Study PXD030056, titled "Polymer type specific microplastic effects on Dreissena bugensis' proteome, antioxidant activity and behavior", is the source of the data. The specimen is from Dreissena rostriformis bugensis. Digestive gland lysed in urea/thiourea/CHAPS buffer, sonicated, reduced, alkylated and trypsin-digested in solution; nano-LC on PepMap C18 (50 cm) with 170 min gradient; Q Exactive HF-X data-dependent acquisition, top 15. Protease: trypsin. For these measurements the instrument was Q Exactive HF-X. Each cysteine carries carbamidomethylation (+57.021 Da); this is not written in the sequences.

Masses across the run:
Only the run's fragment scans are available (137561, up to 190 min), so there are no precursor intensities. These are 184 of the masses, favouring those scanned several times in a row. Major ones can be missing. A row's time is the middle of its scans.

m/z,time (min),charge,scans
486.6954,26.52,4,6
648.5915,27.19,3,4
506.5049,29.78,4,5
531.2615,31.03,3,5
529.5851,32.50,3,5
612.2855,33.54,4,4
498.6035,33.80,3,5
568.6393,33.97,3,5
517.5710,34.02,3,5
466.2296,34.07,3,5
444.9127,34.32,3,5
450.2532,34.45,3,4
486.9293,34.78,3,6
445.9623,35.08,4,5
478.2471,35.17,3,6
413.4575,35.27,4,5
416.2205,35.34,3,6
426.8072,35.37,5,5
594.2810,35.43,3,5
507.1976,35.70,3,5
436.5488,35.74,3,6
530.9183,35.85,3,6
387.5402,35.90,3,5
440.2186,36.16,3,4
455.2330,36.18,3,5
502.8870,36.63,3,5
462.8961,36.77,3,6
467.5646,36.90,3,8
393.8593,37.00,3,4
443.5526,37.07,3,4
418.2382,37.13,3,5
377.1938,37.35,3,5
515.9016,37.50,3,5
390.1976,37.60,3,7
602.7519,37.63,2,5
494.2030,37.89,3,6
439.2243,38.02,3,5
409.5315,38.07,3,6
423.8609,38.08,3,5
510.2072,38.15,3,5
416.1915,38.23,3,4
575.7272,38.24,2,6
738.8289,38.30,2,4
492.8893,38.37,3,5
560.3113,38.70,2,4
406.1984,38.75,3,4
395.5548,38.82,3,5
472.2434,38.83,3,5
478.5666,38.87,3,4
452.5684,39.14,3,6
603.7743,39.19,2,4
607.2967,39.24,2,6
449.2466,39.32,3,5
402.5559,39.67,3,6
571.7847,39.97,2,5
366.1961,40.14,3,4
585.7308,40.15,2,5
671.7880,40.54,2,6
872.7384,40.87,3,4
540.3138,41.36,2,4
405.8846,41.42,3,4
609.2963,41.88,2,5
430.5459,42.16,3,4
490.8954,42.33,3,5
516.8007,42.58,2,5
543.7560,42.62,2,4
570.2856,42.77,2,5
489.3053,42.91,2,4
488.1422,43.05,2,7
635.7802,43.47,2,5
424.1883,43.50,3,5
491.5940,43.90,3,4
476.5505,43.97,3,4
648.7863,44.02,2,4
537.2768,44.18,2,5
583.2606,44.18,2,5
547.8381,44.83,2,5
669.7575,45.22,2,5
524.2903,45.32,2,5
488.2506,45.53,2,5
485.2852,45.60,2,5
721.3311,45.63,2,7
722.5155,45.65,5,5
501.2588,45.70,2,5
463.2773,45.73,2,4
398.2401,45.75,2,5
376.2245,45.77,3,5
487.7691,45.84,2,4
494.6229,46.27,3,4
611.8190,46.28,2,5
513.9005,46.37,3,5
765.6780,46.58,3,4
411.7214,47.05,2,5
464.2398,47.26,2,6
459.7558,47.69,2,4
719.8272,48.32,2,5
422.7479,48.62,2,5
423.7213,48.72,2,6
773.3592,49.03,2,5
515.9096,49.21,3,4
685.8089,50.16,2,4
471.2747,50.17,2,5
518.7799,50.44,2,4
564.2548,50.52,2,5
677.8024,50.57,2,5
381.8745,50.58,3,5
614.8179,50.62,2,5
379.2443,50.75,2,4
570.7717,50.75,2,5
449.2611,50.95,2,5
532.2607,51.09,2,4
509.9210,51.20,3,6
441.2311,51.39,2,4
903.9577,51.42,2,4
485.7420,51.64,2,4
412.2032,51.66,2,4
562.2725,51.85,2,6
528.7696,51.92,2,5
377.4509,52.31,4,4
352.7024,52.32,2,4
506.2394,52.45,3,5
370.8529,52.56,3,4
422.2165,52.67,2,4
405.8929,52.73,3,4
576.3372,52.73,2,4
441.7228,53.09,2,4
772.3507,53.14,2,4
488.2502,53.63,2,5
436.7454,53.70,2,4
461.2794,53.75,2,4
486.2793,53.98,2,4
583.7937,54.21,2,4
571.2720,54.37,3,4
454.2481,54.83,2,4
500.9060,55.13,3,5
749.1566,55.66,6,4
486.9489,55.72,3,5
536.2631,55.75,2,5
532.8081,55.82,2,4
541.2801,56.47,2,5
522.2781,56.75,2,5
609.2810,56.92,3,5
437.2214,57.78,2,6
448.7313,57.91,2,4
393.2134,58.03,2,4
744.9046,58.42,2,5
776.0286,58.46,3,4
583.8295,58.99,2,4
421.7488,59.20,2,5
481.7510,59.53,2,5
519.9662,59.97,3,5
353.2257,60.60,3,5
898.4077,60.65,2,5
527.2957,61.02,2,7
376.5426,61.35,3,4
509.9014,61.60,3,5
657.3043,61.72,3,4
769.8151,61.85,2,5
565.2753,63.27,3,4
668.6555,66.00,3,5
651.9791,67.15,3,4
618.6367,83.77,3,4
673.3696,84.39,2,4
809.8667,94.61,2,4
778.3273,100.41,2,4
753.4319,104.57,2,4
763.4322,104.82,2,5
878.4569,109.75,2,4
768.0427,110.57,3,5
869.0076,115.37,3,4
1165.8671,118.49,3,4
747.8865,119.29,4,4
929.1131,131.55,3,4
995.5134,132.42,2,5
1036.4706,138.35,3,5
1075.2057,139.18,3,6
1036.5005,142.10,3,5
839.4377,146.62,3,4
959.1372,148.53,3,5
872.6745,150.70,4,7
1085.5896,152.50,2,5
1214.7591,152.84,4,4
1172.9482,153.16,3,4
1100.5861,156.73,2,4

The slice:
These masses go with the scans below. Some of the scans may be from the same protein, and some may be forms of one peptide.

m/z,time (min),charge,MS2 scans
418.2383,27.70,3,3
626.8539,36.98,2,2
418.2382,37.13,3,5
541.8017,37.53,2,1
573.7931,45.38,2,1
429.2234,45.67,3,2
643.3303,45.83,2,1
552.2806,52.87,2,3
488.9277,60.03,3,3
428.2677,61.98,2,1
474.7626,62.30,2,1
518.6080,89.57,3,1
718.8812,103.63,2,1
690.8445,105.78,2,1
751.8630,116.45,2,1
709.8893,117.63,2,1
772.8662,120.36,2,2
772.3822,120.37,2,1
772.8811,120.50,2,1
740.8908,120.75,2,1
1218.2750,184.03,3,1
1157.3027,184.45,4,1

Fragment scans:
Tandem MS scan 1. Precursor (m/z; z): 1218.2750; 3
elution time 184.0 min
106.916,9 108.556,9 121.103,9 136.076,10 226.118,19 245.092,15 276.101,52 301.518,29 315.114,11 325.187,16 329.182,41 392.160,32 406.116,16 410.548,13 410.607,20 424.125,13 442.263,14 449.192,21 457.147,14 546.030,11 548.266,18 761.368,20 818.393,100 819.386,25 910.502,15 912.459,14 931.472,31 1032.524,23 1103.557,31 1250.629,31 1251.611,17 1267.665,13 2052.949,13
Assignment: TNLIINYLPQVYTDDEMYTLFATIGNVVNCR isolated at M+2
Chance of being right: 85%
Close rivals: -
Fragment matches:
136.076 → Imm-Y
226.118 → int. PQ
325.187 → int. PQV
329.182 → b3
442.263 → b4
449.192 → y3
548.266 → y4
761.368 → y6
818.393 → y7
931.472 → y8
1032.524 → y9
1103.557 → y10
1250.629 → y11

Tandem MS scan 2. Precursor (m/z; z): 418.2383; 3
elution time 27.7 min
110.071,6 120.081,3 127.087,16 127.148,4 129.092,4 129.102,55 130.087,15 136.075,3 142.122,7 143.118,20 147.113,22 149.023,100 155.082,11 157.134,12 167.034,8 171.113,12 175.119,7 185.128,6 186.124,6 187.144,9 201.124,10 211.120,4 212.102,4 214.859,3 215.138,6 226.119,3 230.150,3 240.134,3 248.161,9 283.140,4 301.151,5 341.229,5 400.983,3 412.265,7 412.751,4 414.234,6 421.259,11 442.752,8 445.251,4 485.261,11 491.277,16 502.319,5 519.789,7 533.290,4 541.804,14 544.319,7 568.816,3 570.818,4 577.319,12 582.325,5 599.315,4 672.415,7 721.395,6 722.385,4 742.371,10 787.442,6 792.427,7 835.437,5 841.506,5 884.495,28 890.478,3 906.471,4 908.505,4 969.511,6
Assignment: VALARPPGENTK
Chance of being right: 99%
Close rivals: -
Fragment matches:
129.102 → y1-H2O
130.087 → y1-NH3
143.118 → a2
147.113 → y1
171.113 → b2
230.150 → y2-H2O
248.161 → y2
341.229 → int. LAR
412.265 → int. ALAR
485.261 → y9++
533.290 → y10-NH3++
541.804 → y10++
577.319 → y11++
742.371 → y7
969.511 → y9

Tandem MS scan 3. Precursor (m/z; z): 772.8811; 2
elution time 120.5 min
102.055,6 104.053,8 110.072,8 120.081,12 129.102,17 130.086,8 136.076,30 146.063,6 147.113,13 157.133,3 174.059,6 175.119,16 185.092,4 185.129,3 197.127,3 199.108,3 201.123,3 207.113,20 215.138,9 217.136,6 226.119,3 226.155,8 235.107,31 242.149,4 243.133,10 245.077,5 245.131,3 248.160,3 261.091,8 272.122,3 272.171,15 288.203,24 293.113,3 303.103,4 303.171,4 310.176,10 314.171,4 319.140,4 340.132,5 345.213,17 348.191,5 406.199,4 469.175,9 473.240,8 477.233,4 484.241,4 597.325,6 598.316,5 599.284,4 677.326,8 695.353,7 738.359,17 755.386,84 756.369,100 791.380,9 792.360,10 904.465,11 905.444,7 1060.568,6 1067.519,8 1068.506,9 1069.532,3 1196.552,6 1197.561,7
Assignment: YAIEYLNGFYYK isolated at M+1
Chance of being right: 95%
Close rivals: -
Fragment matches:
102.055 → Imm-E
120.081 → Imm-F
129.102 → y1-H2O
130.086 → y1-NH3
136.076 → Imm-Y
147.113 → y1
207.113 → a2
235.107 → b2
310.176 → y2
314.171 → int. AIE
319.140 → int. NGF
348.191 → b3
406.199 → int. IEY
473.240 → y3
477.233 → b4
677.326 → y5
1067.519 → y8
1196.552 → y9
1197.561 → y9 isotope

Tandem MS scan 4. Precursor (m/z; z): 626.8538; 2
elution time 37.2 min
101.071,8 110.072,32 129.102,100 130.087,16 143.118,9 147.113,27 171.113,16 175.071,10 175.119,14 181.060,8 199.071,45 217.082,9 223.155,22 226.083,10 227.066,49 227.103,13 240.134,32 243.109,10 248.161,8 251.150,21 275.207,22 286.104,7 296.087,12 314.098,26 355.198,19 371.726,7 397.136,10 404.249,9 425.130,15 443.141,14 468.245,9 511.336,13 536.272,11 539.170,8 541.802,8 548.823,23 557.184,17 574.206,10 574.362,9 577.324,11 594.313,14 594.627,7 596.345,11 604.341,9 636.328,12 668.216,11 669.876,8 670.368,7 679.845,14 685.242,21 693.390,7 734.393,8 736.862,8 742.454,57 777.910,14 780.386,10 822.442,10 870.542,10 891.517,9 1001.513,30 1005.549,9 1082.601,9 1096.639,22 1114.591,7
Same neutral mass as scan 2, in a different charge state, but 10 min later. Shared peaks include that scan's b2, y1, y2, y10++ and y11++.
Assignment: VALARPPGENTK
Chance of being right: 90%
Close rivals: -
Fragment matches:
129.102 → y1-H2O
130.087 → y1-NH3
143.118 → a2
147.113 → y1
171.113 → b2
248.161 → y2
511.336 → b5
541.802 → y10++
577.324 → y11++
891.517 → b9
1005.549 → b10
1082.601 → y10

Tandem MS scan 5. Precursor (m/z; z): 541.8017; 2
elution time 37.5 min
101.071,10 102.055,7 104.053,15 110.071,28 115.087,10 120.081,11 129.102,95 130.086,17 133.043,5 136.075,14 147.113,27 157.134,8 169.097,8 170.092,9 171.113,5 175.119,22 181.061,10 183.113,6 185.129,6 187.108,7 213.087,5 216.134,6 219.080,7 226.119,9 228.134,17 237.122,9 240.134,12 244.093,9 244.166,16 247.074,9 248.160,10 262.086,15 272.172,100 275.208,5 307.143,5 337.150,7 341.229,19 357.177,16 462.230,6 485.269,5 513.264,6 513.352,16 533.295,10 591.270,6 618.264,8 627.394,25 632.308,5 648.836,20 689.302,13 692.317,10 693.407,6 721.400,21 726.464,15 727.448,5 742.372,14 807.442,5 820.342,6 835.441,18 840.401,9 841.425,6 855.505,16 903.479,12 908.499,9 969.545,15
Compared with scan 4, the neutral mass is about 170.10 Da lighter. Recurring here: that scan's y1 and y2. Shifted by that mass: scan 4's b5 to 341.229 (b3 here), b9 to 721.400 (b7 here), b10 to 835.441 (b8 here).
Assignment: LARPPGENTK
Chance of being right: 99%
Close rivals: -
Fragment matches:
102.055 → Imm-E
129.102 → y1-H2O
130.086 → y1-NH3
147.113 → y1
157.134 → a2
185.129 → b2
248.160 → y2
341.229 → b3
693.407 → a7
721.400 → b7
742.372 → y7
807.442 → a8
835.441 → b8

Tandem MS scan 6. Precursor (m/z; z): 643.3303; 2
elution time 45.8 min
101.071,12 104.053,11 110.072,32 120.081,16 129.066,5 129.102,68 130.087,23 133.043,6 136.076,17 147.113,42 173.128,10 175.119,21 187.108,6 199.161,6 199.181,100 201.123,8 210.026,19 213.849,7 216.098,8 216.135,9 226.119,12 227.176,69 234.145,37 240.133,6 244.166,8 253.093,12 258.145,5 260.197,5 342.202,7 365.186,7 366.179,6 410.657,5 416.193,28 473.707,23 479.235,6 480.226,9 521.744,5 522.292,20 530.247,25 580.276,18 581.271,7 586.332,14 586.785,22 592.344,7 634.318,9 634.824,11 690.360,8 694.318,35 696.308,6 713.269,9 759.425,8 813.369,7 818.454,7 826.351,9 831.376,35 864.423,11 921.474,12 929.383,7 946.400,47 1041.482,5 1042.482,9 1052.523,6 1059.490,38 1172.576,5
Assignment: ILIDHNTNMSK
Chance of being right: 99%
Close rivals: -
Fragment matches:
104.053 → Imm-M
110.072 → Imm-H
129.102 → y1-H2O
130.087 → y1-NH3
147.113 → y1
199.181 → a2
216.098 → int. NT
216.135 → y2-H2O
227.176 → b2
234.145 → y2
253.093 → int. DH
342.202 → int. LID
365.186 → y3
366.179 → int. IDH
416.193 → y7++
473.707 → y8++
479.235 → y4
530.247 → y9++
580.276 → y5
586.785 → y10++
592.344 → b5
634.824 → prec-NH3++
694.318 → y6
813.369 → y7-H2O
831.376 → y7
921.474 → b8
929.383 → y8-NH3
946.400 → y8
1041.482 → y9-H2O
1052.523 → b9
1059.490 → y9
1172.576 → y10

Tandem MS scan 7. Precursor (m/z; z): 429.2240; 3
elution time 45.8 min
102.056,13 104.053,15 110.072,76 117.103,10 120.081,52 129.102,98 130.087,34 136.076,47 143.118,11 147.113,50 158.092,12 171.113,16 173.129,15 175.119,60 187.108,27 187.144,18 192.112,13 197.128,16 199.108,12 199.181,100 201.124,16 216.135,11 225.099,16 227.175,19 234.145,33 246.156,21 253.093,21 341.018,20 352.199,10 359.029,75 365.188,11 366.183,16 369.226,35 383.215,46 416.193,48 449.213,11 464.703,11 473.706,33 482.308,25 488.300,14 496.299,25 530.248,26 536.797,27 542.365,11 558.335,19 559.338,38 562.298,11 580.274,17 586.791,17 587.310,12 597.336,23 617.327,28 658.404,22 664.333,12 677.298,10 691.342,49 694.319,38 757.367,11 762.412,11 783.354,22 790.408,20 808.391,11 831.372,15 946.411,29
Same neutral mass as scan 6, in a different charge state and at about the same time. The peaks in common include that scan's y5, y6, y7, y7++, y8, y8++, y9++ and y10++.
Assignment: ILIDHNTNMSK
Chance of being right: 99%
Close rivals: -
Fragment matches:
104.053 → Imm-M
110.072 → Imm-H
129.102 → y1-H2O
130.087 → y1-NH3
147.113 → y1
199.181 → a2
216.135 → y2-H2O
227.175 → b2
234.145 → y2
365.188 → y3
416.193 → y7++
464.703 → y8-H2O++
473.706 → y8++
530.248 → y9++
580.274 → y5
586.791 → y10++
677.298 → y6-NH3
694.319 → y6
790.408 → b7-NH3
831.372 → y7
946.411 → y8

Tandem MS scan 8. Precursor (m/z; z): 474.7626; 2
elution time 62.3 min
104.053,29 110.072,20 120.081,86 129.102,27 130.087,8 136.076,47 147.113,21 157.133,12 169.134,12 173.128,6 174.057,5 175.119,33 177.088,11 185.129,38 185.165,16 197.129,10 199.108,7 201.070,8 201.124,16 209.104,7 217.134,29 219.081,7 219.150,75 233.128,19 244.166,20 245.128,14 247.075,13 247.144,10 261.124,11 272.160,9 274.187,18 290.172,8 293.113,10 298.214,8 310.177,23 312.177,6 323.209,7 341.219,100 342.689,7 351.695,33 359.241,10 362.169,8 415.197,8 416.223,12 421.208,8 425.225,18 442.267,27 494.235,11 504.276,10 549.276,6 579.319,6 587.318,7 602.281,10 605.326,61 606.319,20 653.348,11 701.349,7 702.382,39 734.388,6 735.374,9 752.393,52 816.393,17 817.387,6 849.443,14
Assignment: VPFTTEVR
Chance of being right: 95%
Close rivals: -
Fragment matches:
120.081 → Imm-F
169.134 → a2
175.119 → y1
197.129 → b2
274.187 → y2
416.223 → y7-H2O++
425.225 → y7++
504.276 → y4
587.318 → y5-H2O
605.326 → y5
734.388 → y6-H2O
735.374 → y6-NH3
752.393 → y6
849.443 → y7

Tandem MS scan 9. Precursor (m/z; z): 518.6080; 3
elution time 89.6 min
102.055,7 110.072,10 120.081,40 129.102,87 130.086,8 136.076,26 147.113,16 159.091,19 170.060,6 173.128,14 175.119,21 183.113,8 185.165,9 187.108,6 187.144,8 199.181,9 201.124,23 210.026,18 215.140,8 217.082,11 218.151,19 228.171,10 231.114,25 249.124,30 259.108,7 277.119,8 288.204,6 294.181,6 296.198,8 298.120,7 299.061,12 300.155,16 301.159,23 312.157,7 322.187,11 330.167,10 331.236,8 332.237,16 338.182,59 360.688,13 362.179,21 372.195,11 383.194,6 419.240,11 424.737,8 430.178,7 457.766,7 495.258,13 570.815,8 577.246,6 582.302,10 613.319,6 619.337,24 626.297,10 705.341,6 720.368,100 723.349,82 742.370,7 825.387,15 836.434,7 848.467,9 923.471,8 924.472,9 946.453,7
Assignment: EFLTDVKPGLDYR isolated at M+1
Chance of being right: 99%
Close rivals: -
Fragment matches:
102.055 → a1
120.081 → Imm-F
136.076 → Imm-Y
175.119 → y1
249.124 → a2
259.108 → b2-H2O
277.119 → b2
312.157 → y5++
330.167 → int. LTD
338.182 → y2
360.688 → y6++
372.195 → b3-H2O
383.194 → int. PGLD
424.737 → y7++
582.302 → y10++
705.341 → b6
720.368 → y6
848.467 → y7

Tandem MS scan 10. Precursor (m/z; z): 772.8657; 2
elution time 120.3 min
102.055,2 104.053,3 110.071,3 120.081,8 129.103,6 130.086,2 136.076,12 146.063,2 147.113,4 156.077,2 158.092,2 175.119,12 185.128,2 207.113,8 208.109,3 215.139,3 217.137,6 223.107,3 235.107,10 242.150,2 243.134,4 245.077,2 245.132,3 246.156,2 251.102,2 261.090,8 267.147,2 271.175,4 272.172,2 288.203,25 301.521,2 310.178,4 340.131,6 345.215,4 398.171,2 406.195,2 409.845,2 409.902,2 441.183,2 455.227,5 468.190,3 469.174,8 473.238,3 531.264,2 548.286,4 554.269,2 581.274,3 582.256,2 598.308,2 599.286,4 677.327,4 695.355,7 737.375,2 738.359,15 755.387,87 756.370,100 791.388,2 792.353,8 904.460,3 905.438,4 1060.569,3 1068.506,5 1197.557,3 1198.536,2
Assignment: YAIEYLN(+0.98)GFYYK
Chance of being right: 98%
Close rivals: -
Fragment matches:
102.055 → Imm-E
120.081 → Imm-F
129.103 → y1-H2O
130.086 → y1-NH3
136.076 → Imm-Y
147.113 → y1
207.113 → a2
235.107 → b2
310.178 → y2
455.227 → y3-H2O
473.238 → y3
599.286 → y9++
677.327 → y5
792.353 → y6
905.438 → y7
1068.506 → y8
1197.557 → y9

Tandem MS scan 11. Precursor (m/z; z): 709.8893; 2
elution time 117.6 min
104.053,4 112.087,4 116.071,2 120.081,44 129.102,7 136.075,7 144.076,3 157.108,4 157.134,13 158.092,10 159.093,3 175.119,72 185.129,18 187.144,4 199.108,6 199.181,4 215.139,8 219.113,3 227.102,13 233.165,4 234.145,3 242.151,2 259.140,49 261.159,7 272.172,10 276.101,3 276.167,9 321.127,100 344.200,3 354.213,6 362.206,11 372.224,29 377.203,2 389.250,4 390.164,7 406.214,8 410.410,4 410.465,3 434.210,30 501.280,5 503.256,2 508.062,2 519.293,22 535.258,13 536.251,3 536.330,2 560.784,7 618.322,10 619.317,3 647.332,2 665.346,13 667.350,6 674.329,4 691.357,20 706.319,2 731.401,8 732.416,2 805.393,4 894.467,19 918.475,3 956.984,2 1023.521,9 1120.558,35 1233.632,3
Assignment: AIIPEYLSELNR isolated at M+1
Chance of being right: 99%
Close rivals: -
Fragment matches:
112.087 → Imm-R-NH3
136.075 → Imm-Y
157.108 → y1-H2O
157.134 → a2
158.092 → y1-NH3
175.119 → y1
185.129 → b2
390.164 → int. PEY
503.256 → y8-H2O++
560.784 → y9++
618.322 → y5
665.346 → y11-NH3++
731.401 → y6
894.467 → y7
1023.521 → y8
1120.558 → y9
1233.632 → y10

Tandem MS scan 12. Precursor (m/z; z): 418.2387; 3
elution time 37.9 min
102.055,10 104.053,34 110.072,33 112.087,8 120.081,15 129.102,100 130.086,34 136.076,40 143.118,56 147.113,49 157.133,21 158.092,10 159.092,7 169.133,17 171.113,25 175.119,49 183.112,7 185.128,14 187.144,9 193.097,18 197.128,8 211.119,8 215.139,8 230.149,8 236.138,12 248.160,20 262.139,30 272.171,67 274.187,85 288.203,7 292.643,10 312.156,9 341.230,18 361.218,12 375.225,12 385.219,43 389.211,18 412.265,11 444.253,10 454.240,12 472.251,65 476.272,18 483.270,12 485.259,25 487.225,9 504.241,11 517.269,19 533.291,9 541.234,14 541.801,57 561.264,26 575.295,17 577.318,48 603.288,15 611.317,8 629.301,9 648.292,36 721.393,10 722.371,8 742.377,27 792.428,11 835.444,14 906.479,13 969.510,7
Same precursor as scan 2, but 10 min later. Recurring here: scan 2's b2, y1, y2, y7, y9, y9++, y10++ and y11++.
Assignment: VALARPPGENTK
Chance of being right: 99%
Close rivals: -
Fragment matches:
102.055 → Imm-E
112.087 → Imm-R-NH3
129.102 → y1-H2O
130.086 → y1-NH3
143.118 → a2
147.113 → y1
171.113 → b2
230.149 → y2-H2O
248.160 → y2
341.230 → int. LAR
385.219 → y11+++
412.265 → int. ALAR
485.259 → y9++
533.291 → y10-NH3++
541.801 → y10++
577.318 → y11++
742.377 → y7
969.510 → y9

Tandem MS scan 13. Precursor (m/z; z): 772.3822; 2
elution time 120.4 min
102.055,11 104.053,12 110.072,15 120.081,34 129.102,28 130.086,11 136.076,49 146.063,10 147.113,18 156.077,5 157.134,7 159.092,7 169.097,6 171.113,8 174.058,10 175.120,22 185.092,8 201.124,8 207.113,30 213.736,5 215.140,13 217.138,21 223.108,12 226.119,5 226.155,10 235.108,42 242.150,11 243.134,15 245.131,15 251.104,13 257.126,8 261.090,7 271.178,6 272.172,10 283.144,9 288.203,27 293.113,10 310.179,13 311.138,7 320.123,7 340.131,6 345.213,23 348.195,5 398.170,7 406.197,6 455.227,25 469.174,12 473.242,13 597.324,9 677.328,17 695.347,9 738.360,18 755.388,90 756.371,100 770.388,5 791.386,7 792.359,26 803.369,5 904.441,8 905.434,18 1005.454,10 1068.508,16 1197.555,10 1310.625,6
Against scan 10, the neutral mass is about 0.97 Da lighter. The peaks in common include that scan's b2, y1, y2, y3 and y5. Moved by the same mass: scan 10's y6 to 791.386.
Assignment: YAIEYLNGFYYK
Chance of being right: 90%
Close rivals: -
Fragment matches:
102.055 → Imm-E
120.081 → Imm-F
129.102 → y1-H2O
130.086 → y1-NH3
136.076 → Imm-Y
147.113 → y1
207.113 → a2
235.108 → b2
310.179 → y2
348.195 → b3
406.197 → int. IEY
455.227 → y3-H2O
473.242 → y3
677.328 → y5
791.386 → y6
904.441 → y7

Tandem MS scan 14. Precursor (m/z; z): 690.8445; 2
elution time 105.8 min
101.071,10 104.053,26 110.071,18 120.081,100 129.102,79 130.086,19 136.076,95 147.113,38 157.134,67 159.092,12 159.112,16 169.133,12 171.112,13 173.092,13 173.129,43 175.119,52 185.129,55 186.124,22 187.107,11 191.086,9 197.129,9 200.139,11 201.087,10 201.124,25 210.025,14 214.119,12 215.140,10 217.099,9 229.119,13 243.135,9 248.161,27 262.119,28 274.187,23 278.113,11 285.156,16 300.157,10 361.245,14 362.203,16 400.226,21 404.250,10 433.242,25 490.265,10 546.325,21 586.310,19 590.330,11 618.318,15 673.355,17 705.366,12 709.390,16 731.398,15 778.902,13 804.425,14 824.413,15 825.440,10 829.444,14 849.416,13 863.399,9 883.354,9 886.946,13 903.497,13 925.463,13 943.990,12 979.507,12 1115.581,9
Assignment: no reliable match

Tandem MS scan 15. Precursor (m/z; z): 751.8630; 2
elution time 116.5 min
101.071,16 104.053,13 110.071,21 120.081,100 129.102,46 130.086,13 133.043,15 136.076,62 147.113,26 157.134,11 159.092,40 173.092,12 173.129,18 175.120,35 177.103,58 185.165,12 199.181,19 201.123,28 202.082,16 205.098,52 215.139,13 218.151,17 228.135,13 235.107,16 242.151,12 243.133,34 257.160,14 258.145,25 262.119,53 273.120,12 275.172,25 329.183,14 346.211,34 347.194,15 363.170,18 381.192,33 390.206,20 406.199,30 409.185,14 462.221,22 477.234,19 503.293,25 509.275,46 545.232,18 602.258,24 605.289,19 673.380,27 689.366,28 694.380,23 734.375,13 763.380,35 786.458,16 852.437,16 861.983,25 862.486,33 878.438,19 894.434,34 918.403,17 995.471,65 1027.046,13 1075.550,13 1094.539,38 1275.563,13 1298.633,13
Assignment: GFGFVTMSTLDEAK
Chance of being right: 99%
Close rivals: -
Fragment matches:
104.053 → Imm-M
120.081 → Imm-F
129.102 → y1-H2O
130.086 → y1-NH3
147.113 → y1
177.103 → a2
201.123 → y2-NH3
205.098 → b2
218.151 → y2
262.119 → b3
329.183 → y3-H2O
347.194 → y3
381.192 → a4
409.185 → b4
462.221 → y4
763.380 → y7
894.434 → y8
995.471 → y9
1094.539 → y10
1298.633 → y12

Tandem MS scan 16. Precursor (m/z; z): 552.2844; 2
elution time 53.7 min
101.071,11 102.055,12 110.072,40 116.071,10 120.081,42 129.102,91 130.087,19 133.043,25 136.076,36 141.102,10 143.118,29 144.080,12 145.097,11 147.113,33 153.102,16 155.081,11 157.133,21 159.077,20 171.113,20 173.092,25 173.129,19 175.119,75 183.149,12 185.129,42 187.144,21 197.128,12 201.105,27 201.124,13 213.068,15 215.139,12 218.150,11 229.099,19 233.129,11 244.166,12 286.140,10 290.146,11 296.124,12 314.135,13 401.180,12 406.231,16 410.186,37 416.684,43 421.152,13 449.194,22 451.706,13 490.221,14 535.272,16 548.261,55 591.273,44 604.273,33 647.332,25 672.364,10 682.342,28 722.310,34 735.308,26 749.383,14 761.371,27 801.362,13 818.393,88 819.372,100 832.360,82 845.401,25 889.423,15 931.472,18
Assignment: ATIGNVVNCR
Chance of being right: 99%
Close rivals: -
Fragment matches:
133.043 → Imm-C(cam)
145.097 → a2
155.081 → b2-H2O
173.092 → b2
175.119 → y1
449.194 → y3
548.261 → y4
647.332 → y5
761.371 → y6
801.362 → y7-NH3
818.393 → y7
931.472 → y8

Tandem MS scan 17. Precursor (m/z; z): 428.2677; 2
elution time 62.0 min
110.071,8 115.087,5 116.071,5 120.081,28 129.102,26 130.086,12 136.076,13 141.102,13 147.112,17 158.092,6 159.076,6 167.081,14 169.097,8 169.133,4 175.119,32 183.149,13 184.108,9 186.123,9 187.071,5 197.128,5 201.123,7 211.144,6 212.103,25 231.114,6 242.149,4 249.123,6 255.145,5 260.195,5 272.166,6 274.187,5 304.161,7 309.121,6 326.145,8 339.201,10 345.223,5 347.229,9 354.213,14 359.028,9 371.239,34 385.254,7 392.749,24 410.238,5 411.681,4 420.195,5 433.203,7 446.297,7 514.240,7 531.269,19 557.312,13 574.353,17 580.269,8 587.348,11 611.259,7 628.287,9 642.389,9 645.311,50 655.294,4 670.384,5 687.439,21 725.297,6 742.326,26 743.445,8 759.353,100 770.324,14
Assignment: APLQVSIK
Chance of being right: 99%
Close rivals: -
Fragment matches:
129.102 → y1-H2O
130.086 → y1-NH3
141.102 → a2
147.112 → y1
169.097 → b2
260.195 → y2
347.229 → y3
392.749 → y7++
410.238 → b4
446.297 → y4
574.353 → y5
687.439 → y6

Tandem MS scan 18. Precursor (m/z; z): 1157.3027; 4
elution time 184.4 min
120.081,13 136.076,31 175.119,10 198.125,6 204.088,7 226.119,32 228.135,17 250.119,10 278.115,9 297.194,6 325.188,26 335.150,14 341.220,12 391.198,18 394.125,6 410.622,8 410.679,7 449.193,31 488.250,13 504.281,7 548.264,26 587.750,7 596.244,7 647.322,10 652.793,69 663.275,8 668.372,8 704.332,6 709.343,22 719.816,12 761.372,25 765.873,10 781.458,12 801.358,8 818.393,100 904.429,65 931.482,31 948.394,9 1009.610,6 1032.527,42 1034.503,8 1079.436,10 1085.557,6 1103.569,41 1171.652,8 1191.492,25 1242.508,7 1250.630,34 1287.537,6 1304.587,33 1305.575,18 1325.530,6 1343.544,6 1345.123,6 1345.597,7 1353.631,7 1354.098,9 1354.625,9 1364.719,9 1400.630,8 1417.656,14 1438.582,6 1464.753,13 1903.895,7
Compared with scan 16, the neutral mass is about 3522.63 Da heavier. Recurring here: scan 16's y1, y3, y4, y5, y6, y7 and y8.
Assignment: (+42.01)-SYDDNPNKTNLIINYLPQVYTDDEMYTLFATIGNVVNCR
Chance of being right: 90%
Close rivals: -
Fragment matches:
120.081 → Imm-F
136.076 → Imm-Y
175.119 → y1
198.125 → int. PQ-CO
226.119 → int. PQ
228.135 → int. NL
250.119 → int. NY-CO
278.115 → int. NY
325.188 → int. PQV
335.150 → y2
341.220 → int. NLI
391.198 → int. INY
394.125 → int. YDD
449.193 → y3
488.250 → int. NYLP
504.281 → int. IINY
548.264 → y4
596.244 → b10++
647.322 → y5
652.793 → b11++
668.372 → int. PNKTNL
709.343 → b12++
761.372 → y6
765.873 → b13++
801.358 → y7-NH3
818.393 → y7
904.429 → b15++
931.482 → y8
1032.527 → y9
1085.557 → y10-H2O
1103.569 → y10
1191.492 → b10
1250.630 → y11
1287.537 → b11-NH3
1304.587 → b11
1345.123 → y23-NH3++
1353.631 → y23++
1400.630 → b12-NH3
1417.656 → b12
1464.753 → y13
1903.895 → b16-NH3

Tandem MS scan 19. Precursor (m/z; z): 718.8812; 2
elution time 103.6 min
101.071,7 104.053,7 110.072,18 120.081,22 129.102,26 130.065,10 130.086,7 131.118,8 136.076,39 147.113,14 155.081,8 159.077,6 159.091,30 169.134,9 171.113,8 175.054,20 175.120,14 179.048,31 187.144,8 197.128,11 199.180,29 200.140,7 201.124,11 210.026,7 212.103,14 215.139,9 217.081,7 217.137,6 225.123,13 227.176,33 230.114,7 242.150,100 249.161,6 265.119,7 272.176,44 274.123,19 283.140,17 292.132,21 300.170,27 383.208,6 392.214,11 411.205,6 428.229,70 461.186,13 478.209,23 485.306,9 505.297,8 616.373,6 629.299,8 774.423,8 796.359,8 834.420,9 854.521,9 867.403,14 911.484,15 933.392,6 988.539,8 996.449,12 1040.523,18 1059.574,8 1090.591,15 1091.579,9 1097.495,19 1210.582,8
Assignment: LLLTEACMLSTGK
Chance of being right: 99%
Close rivals: -
Fragment matches:
104.053 → Imm-M
129.102 → y1-H2O
130.086 → y1-NH3
147.113 → y1
199.180 → a2
227.176 → b2
392.214 → y4
505.297 → y5
867.403 → y8
996.449 → y9
1097.495 → y10
1210.582 → y11

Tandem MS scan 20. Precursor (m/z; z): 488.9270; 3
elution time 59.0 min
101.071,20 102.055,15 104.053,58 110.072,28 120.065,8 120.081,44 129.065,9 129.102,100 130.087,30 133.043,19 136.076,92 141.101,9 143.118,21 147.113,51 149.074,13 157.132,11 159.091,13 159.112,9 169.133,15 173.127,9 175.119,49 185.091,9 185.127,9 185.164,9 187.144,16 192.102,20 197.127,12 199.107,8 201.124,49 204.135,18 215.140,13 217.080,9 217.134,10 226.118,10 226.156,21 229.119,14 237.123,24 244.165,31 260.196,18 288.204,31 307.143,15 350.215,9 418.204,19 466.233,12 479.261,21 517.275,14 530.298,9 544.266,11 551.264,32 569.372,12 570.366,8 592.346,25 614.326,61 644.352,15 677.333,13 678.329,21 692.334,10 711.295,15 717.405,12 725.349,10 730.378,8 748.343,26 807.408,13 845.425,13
Assignment: VLHEIMQPVNER
Chance of being right: 95%
Close rivals: -
Fragment matches:
101.071 → Imm-Q
102.055 → Imm-E
104.053 → Imm-M
110.072 → Imm-H
175.119 → y1
185.164 → a2
350.215 → b3
418.204 → y3
479.261 → b4
517.275 → y4
592.346 → b5
614.326 → y5

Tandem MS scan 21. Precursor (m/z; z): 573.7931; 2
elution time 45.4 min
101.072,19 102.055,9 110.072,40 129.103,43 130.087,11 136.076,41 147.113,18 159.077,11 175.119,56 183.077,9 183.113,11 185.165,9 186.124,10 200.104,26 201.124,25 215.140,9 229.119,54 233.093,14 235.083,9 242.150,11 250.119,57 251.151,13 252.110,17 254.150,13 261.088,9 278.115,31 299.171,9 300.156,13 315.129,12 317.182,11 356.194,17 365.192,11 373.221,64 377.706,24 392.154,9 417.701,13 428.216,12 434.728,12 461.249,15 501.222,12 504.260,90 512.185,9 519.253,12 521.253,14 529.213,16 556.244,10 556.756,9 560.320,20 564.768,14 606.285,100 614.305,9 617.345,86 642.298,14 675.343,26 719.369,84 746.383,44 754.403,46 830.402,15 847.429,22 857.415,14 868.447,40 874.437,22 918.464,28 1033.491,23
Assignment: LN(+0.98)AQISNTER
Chance of being right: 99%
Close rivals: -
Fragment matches:
101.072 → Imm-Q
102.055 → Imm-E
175.119 → y1
201.124 → a2
229.119 → b2
300.156 → b3
315.129 → int. N(+0.98)AQ
428.216 → b4
519.253 → y4
606.285 → y5
719.369 → y6
830.402 → y7-NH3
847.429 → y7
918.464 → y8
1033.491 → y9

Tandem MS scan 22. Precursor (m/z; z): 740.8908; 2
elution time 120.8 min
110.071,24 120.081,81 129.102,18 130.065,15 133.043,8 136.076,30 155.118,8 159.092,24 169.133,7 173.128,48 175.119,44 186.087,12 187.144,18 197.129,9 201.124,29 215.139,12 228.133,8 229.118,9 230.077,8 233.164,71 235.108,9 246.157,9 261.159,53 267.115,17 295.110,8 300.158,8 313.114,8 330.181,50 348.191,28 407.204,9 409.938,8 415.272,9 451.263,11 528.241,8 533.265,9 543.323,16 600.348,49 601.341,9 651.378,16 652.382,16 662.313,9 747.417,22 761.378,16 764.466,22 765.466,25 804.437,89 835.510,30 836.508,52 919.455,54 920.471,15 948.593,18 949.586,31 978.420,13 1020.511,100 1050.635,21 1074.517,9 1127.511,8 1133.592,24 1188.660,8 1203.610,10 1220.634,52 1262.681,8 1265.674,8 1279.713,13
Assignment: LFSITDGFGPTVAR
Chance of being right: 99%
Close rivals: -
Fragment matches:
120.081 → Imm-F
173.128 → int. SI-CO
175.119 → y1
187.144 → int. IT-CO
197.129 → int. IT-H2O
201.124 → int. SI
215.139 → int. IT
233.164 → a2
235.108 → int. FS
246.157 → y2
261.159 → b2
330.181 → b3-H2O
348.191 → b3
543.323 → y5
600.348 → y6
747.417 → y7
804.437 → y8
919.455 → y9
1020.511 → y10
1133.592 → y11
1203.610 → y12-NH3
1220.634 → y12

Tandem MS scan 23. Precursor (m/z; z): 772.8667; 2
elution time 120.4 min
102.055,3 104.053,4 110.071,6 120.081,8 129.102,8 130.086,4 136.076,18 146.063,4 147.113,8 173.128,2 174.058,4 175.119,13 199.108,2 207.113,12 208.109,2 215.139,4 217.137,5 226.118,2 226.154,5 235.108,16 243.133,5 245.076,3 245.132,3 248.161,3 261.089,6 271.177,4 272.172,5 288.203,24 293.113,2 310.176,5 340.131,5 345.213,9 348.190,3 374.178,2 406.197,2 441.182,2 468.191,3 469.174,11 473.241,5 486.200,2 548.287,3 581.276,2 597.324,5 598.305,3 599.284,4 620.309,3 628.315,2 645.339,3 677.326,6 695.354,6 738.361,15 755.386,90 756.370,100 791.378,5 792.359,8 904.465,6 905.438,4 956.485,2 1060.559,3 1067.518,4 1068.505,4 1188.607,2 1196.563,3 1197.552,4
Same precursor as scan 10 and at about the same time. The peaks in common include that scan's y2, y3, y5, y6, y7, y8, y9 and y9++.
Assignment: YAIEYLN(+0.98)GFYYK
Chance of being right: 95%
Close rivals: -
Fragment matches:
102.055 → Imm-E
120.081 → Imm-F
129.102 → y1-H2O
130.086 → y1-NH3
136.076 → Imm-Y
147.113 → y1
207.113 → a2
235.108 → b2
310.176 → y2
348.190 → b3
406.197 → int. IEY
473.241 → y3
599.284 → y9++
620.309 → y4
677.326 → y5
792.359 → y6
905.438 → y7
1068.505 → y8
1197.552 → y9

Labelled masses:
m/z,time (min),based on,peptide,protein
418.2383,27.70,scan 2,VALARPPGENTK,RRM domain-containing protein (A0A9D4IZE8)
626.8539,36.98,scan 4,VALARPPGENTK,RRM domain-containing protein (A0A9D4IZE8)
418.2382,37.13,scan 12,VALARPPGENTK,RRM domain-containing protein (A0A9D4IZE8)
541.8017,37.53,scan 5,LARPPGENTK,RRM domain-containing protein (A0A9D4IZE8)
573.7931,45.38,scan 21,LN(+0.98)AQISNTER,Bifunctional coenzyme A synthase (A0A9D4S023)
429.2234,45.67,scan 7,ILIDHNTNMSK,RRM domain-containing protein (A0A9D4IZE8)
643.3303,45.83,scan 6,ILIDHNTNMSK,RRM domain-containing protein (A0A9D4IZE8)
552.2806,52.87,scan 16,ATIGNVVNCR,RRM domain-containing protein (A0A9D4IZE8)
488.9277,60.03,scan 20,VLHEIMQPVNER,Bifunctional coenzyme A synthase (A0A9D4S023)
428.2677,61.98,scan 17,APLQVSIK,RRM domain-containing protein (A0A9D4IZE8)
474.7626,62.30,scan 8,VPFTTEVR,Bifunctional coenzyme A synthase (A0A9D4S023)
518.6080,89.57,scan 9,EFLTDVKPGLDYR isolated at M+1,Bifunctional coenzyme A synthase (A0A9D4S023)
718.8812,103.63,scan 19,LLLTEACMLSTGK,Bifunctional coenzyme A synthase (A0A9D4S023)
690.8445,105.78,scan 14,no label,-
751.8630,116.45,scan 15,GFGFVTMSTLDEAK,RRM domain-containing protein (A0A9D4IZE8)
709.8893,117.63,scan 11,AIIPEYLSELNR isolated at M+1,Bifunctional coenzyme A synthase (A0A9D4S023)
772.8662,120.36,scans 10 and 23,YAIEYLN(+0.98)GFYYK,RRM domain-containing protein (A0A9D4IZE8)
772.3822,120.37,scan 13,YAIEYLNGFYYK,RRM domain-containing protein (A0A9D4IZE8)
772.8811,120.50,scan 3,YAIEYLNGFYYK isolated at M+1,RRM domain-containing protein (A0A9D4IZE8)
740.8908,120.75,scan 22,LFSITDGFGPTVAR,Bifunctional coenzyme A synthase (A0A9D4S023)
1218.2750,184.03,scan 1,TNLIINYLPQVYTDDEMYTLFATIGNVVNCR isolated at M+2,RRM domain-containing protein (A0A9D4IZE8)
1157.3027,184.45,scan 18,(+42.01)-SYDDNPNKTNLIINYLPQVYTDDEMYTLFATIGNVVNCR,RRM domain-containing protein (A0A9D4IZE8)

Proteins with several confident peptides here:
- Scans 1, 2, 3, 4, 5, 6, 7, 10, 12, 13, 15, 16, 17, 18 and 23: 9 peptides of RRM domain-containing protein (DPMN_147545, A0A9D4IZE8, Dreissena polymorpha). These scans cover residues 2-40, 83-94, 127-137, 331-356 and 358-365 of its 369 residues.
- Scans 8, 9, 11, 19, 20, 21 and 22: 7 peptides of Bifunctional coenzyme A synthase (DPMN_009366, A0A9D4S023, Dreissena polymorpha). These scans cover residues 18-29, 58-65, 190-202, 217-228, 234-260 and 505-514 of its 559 residues.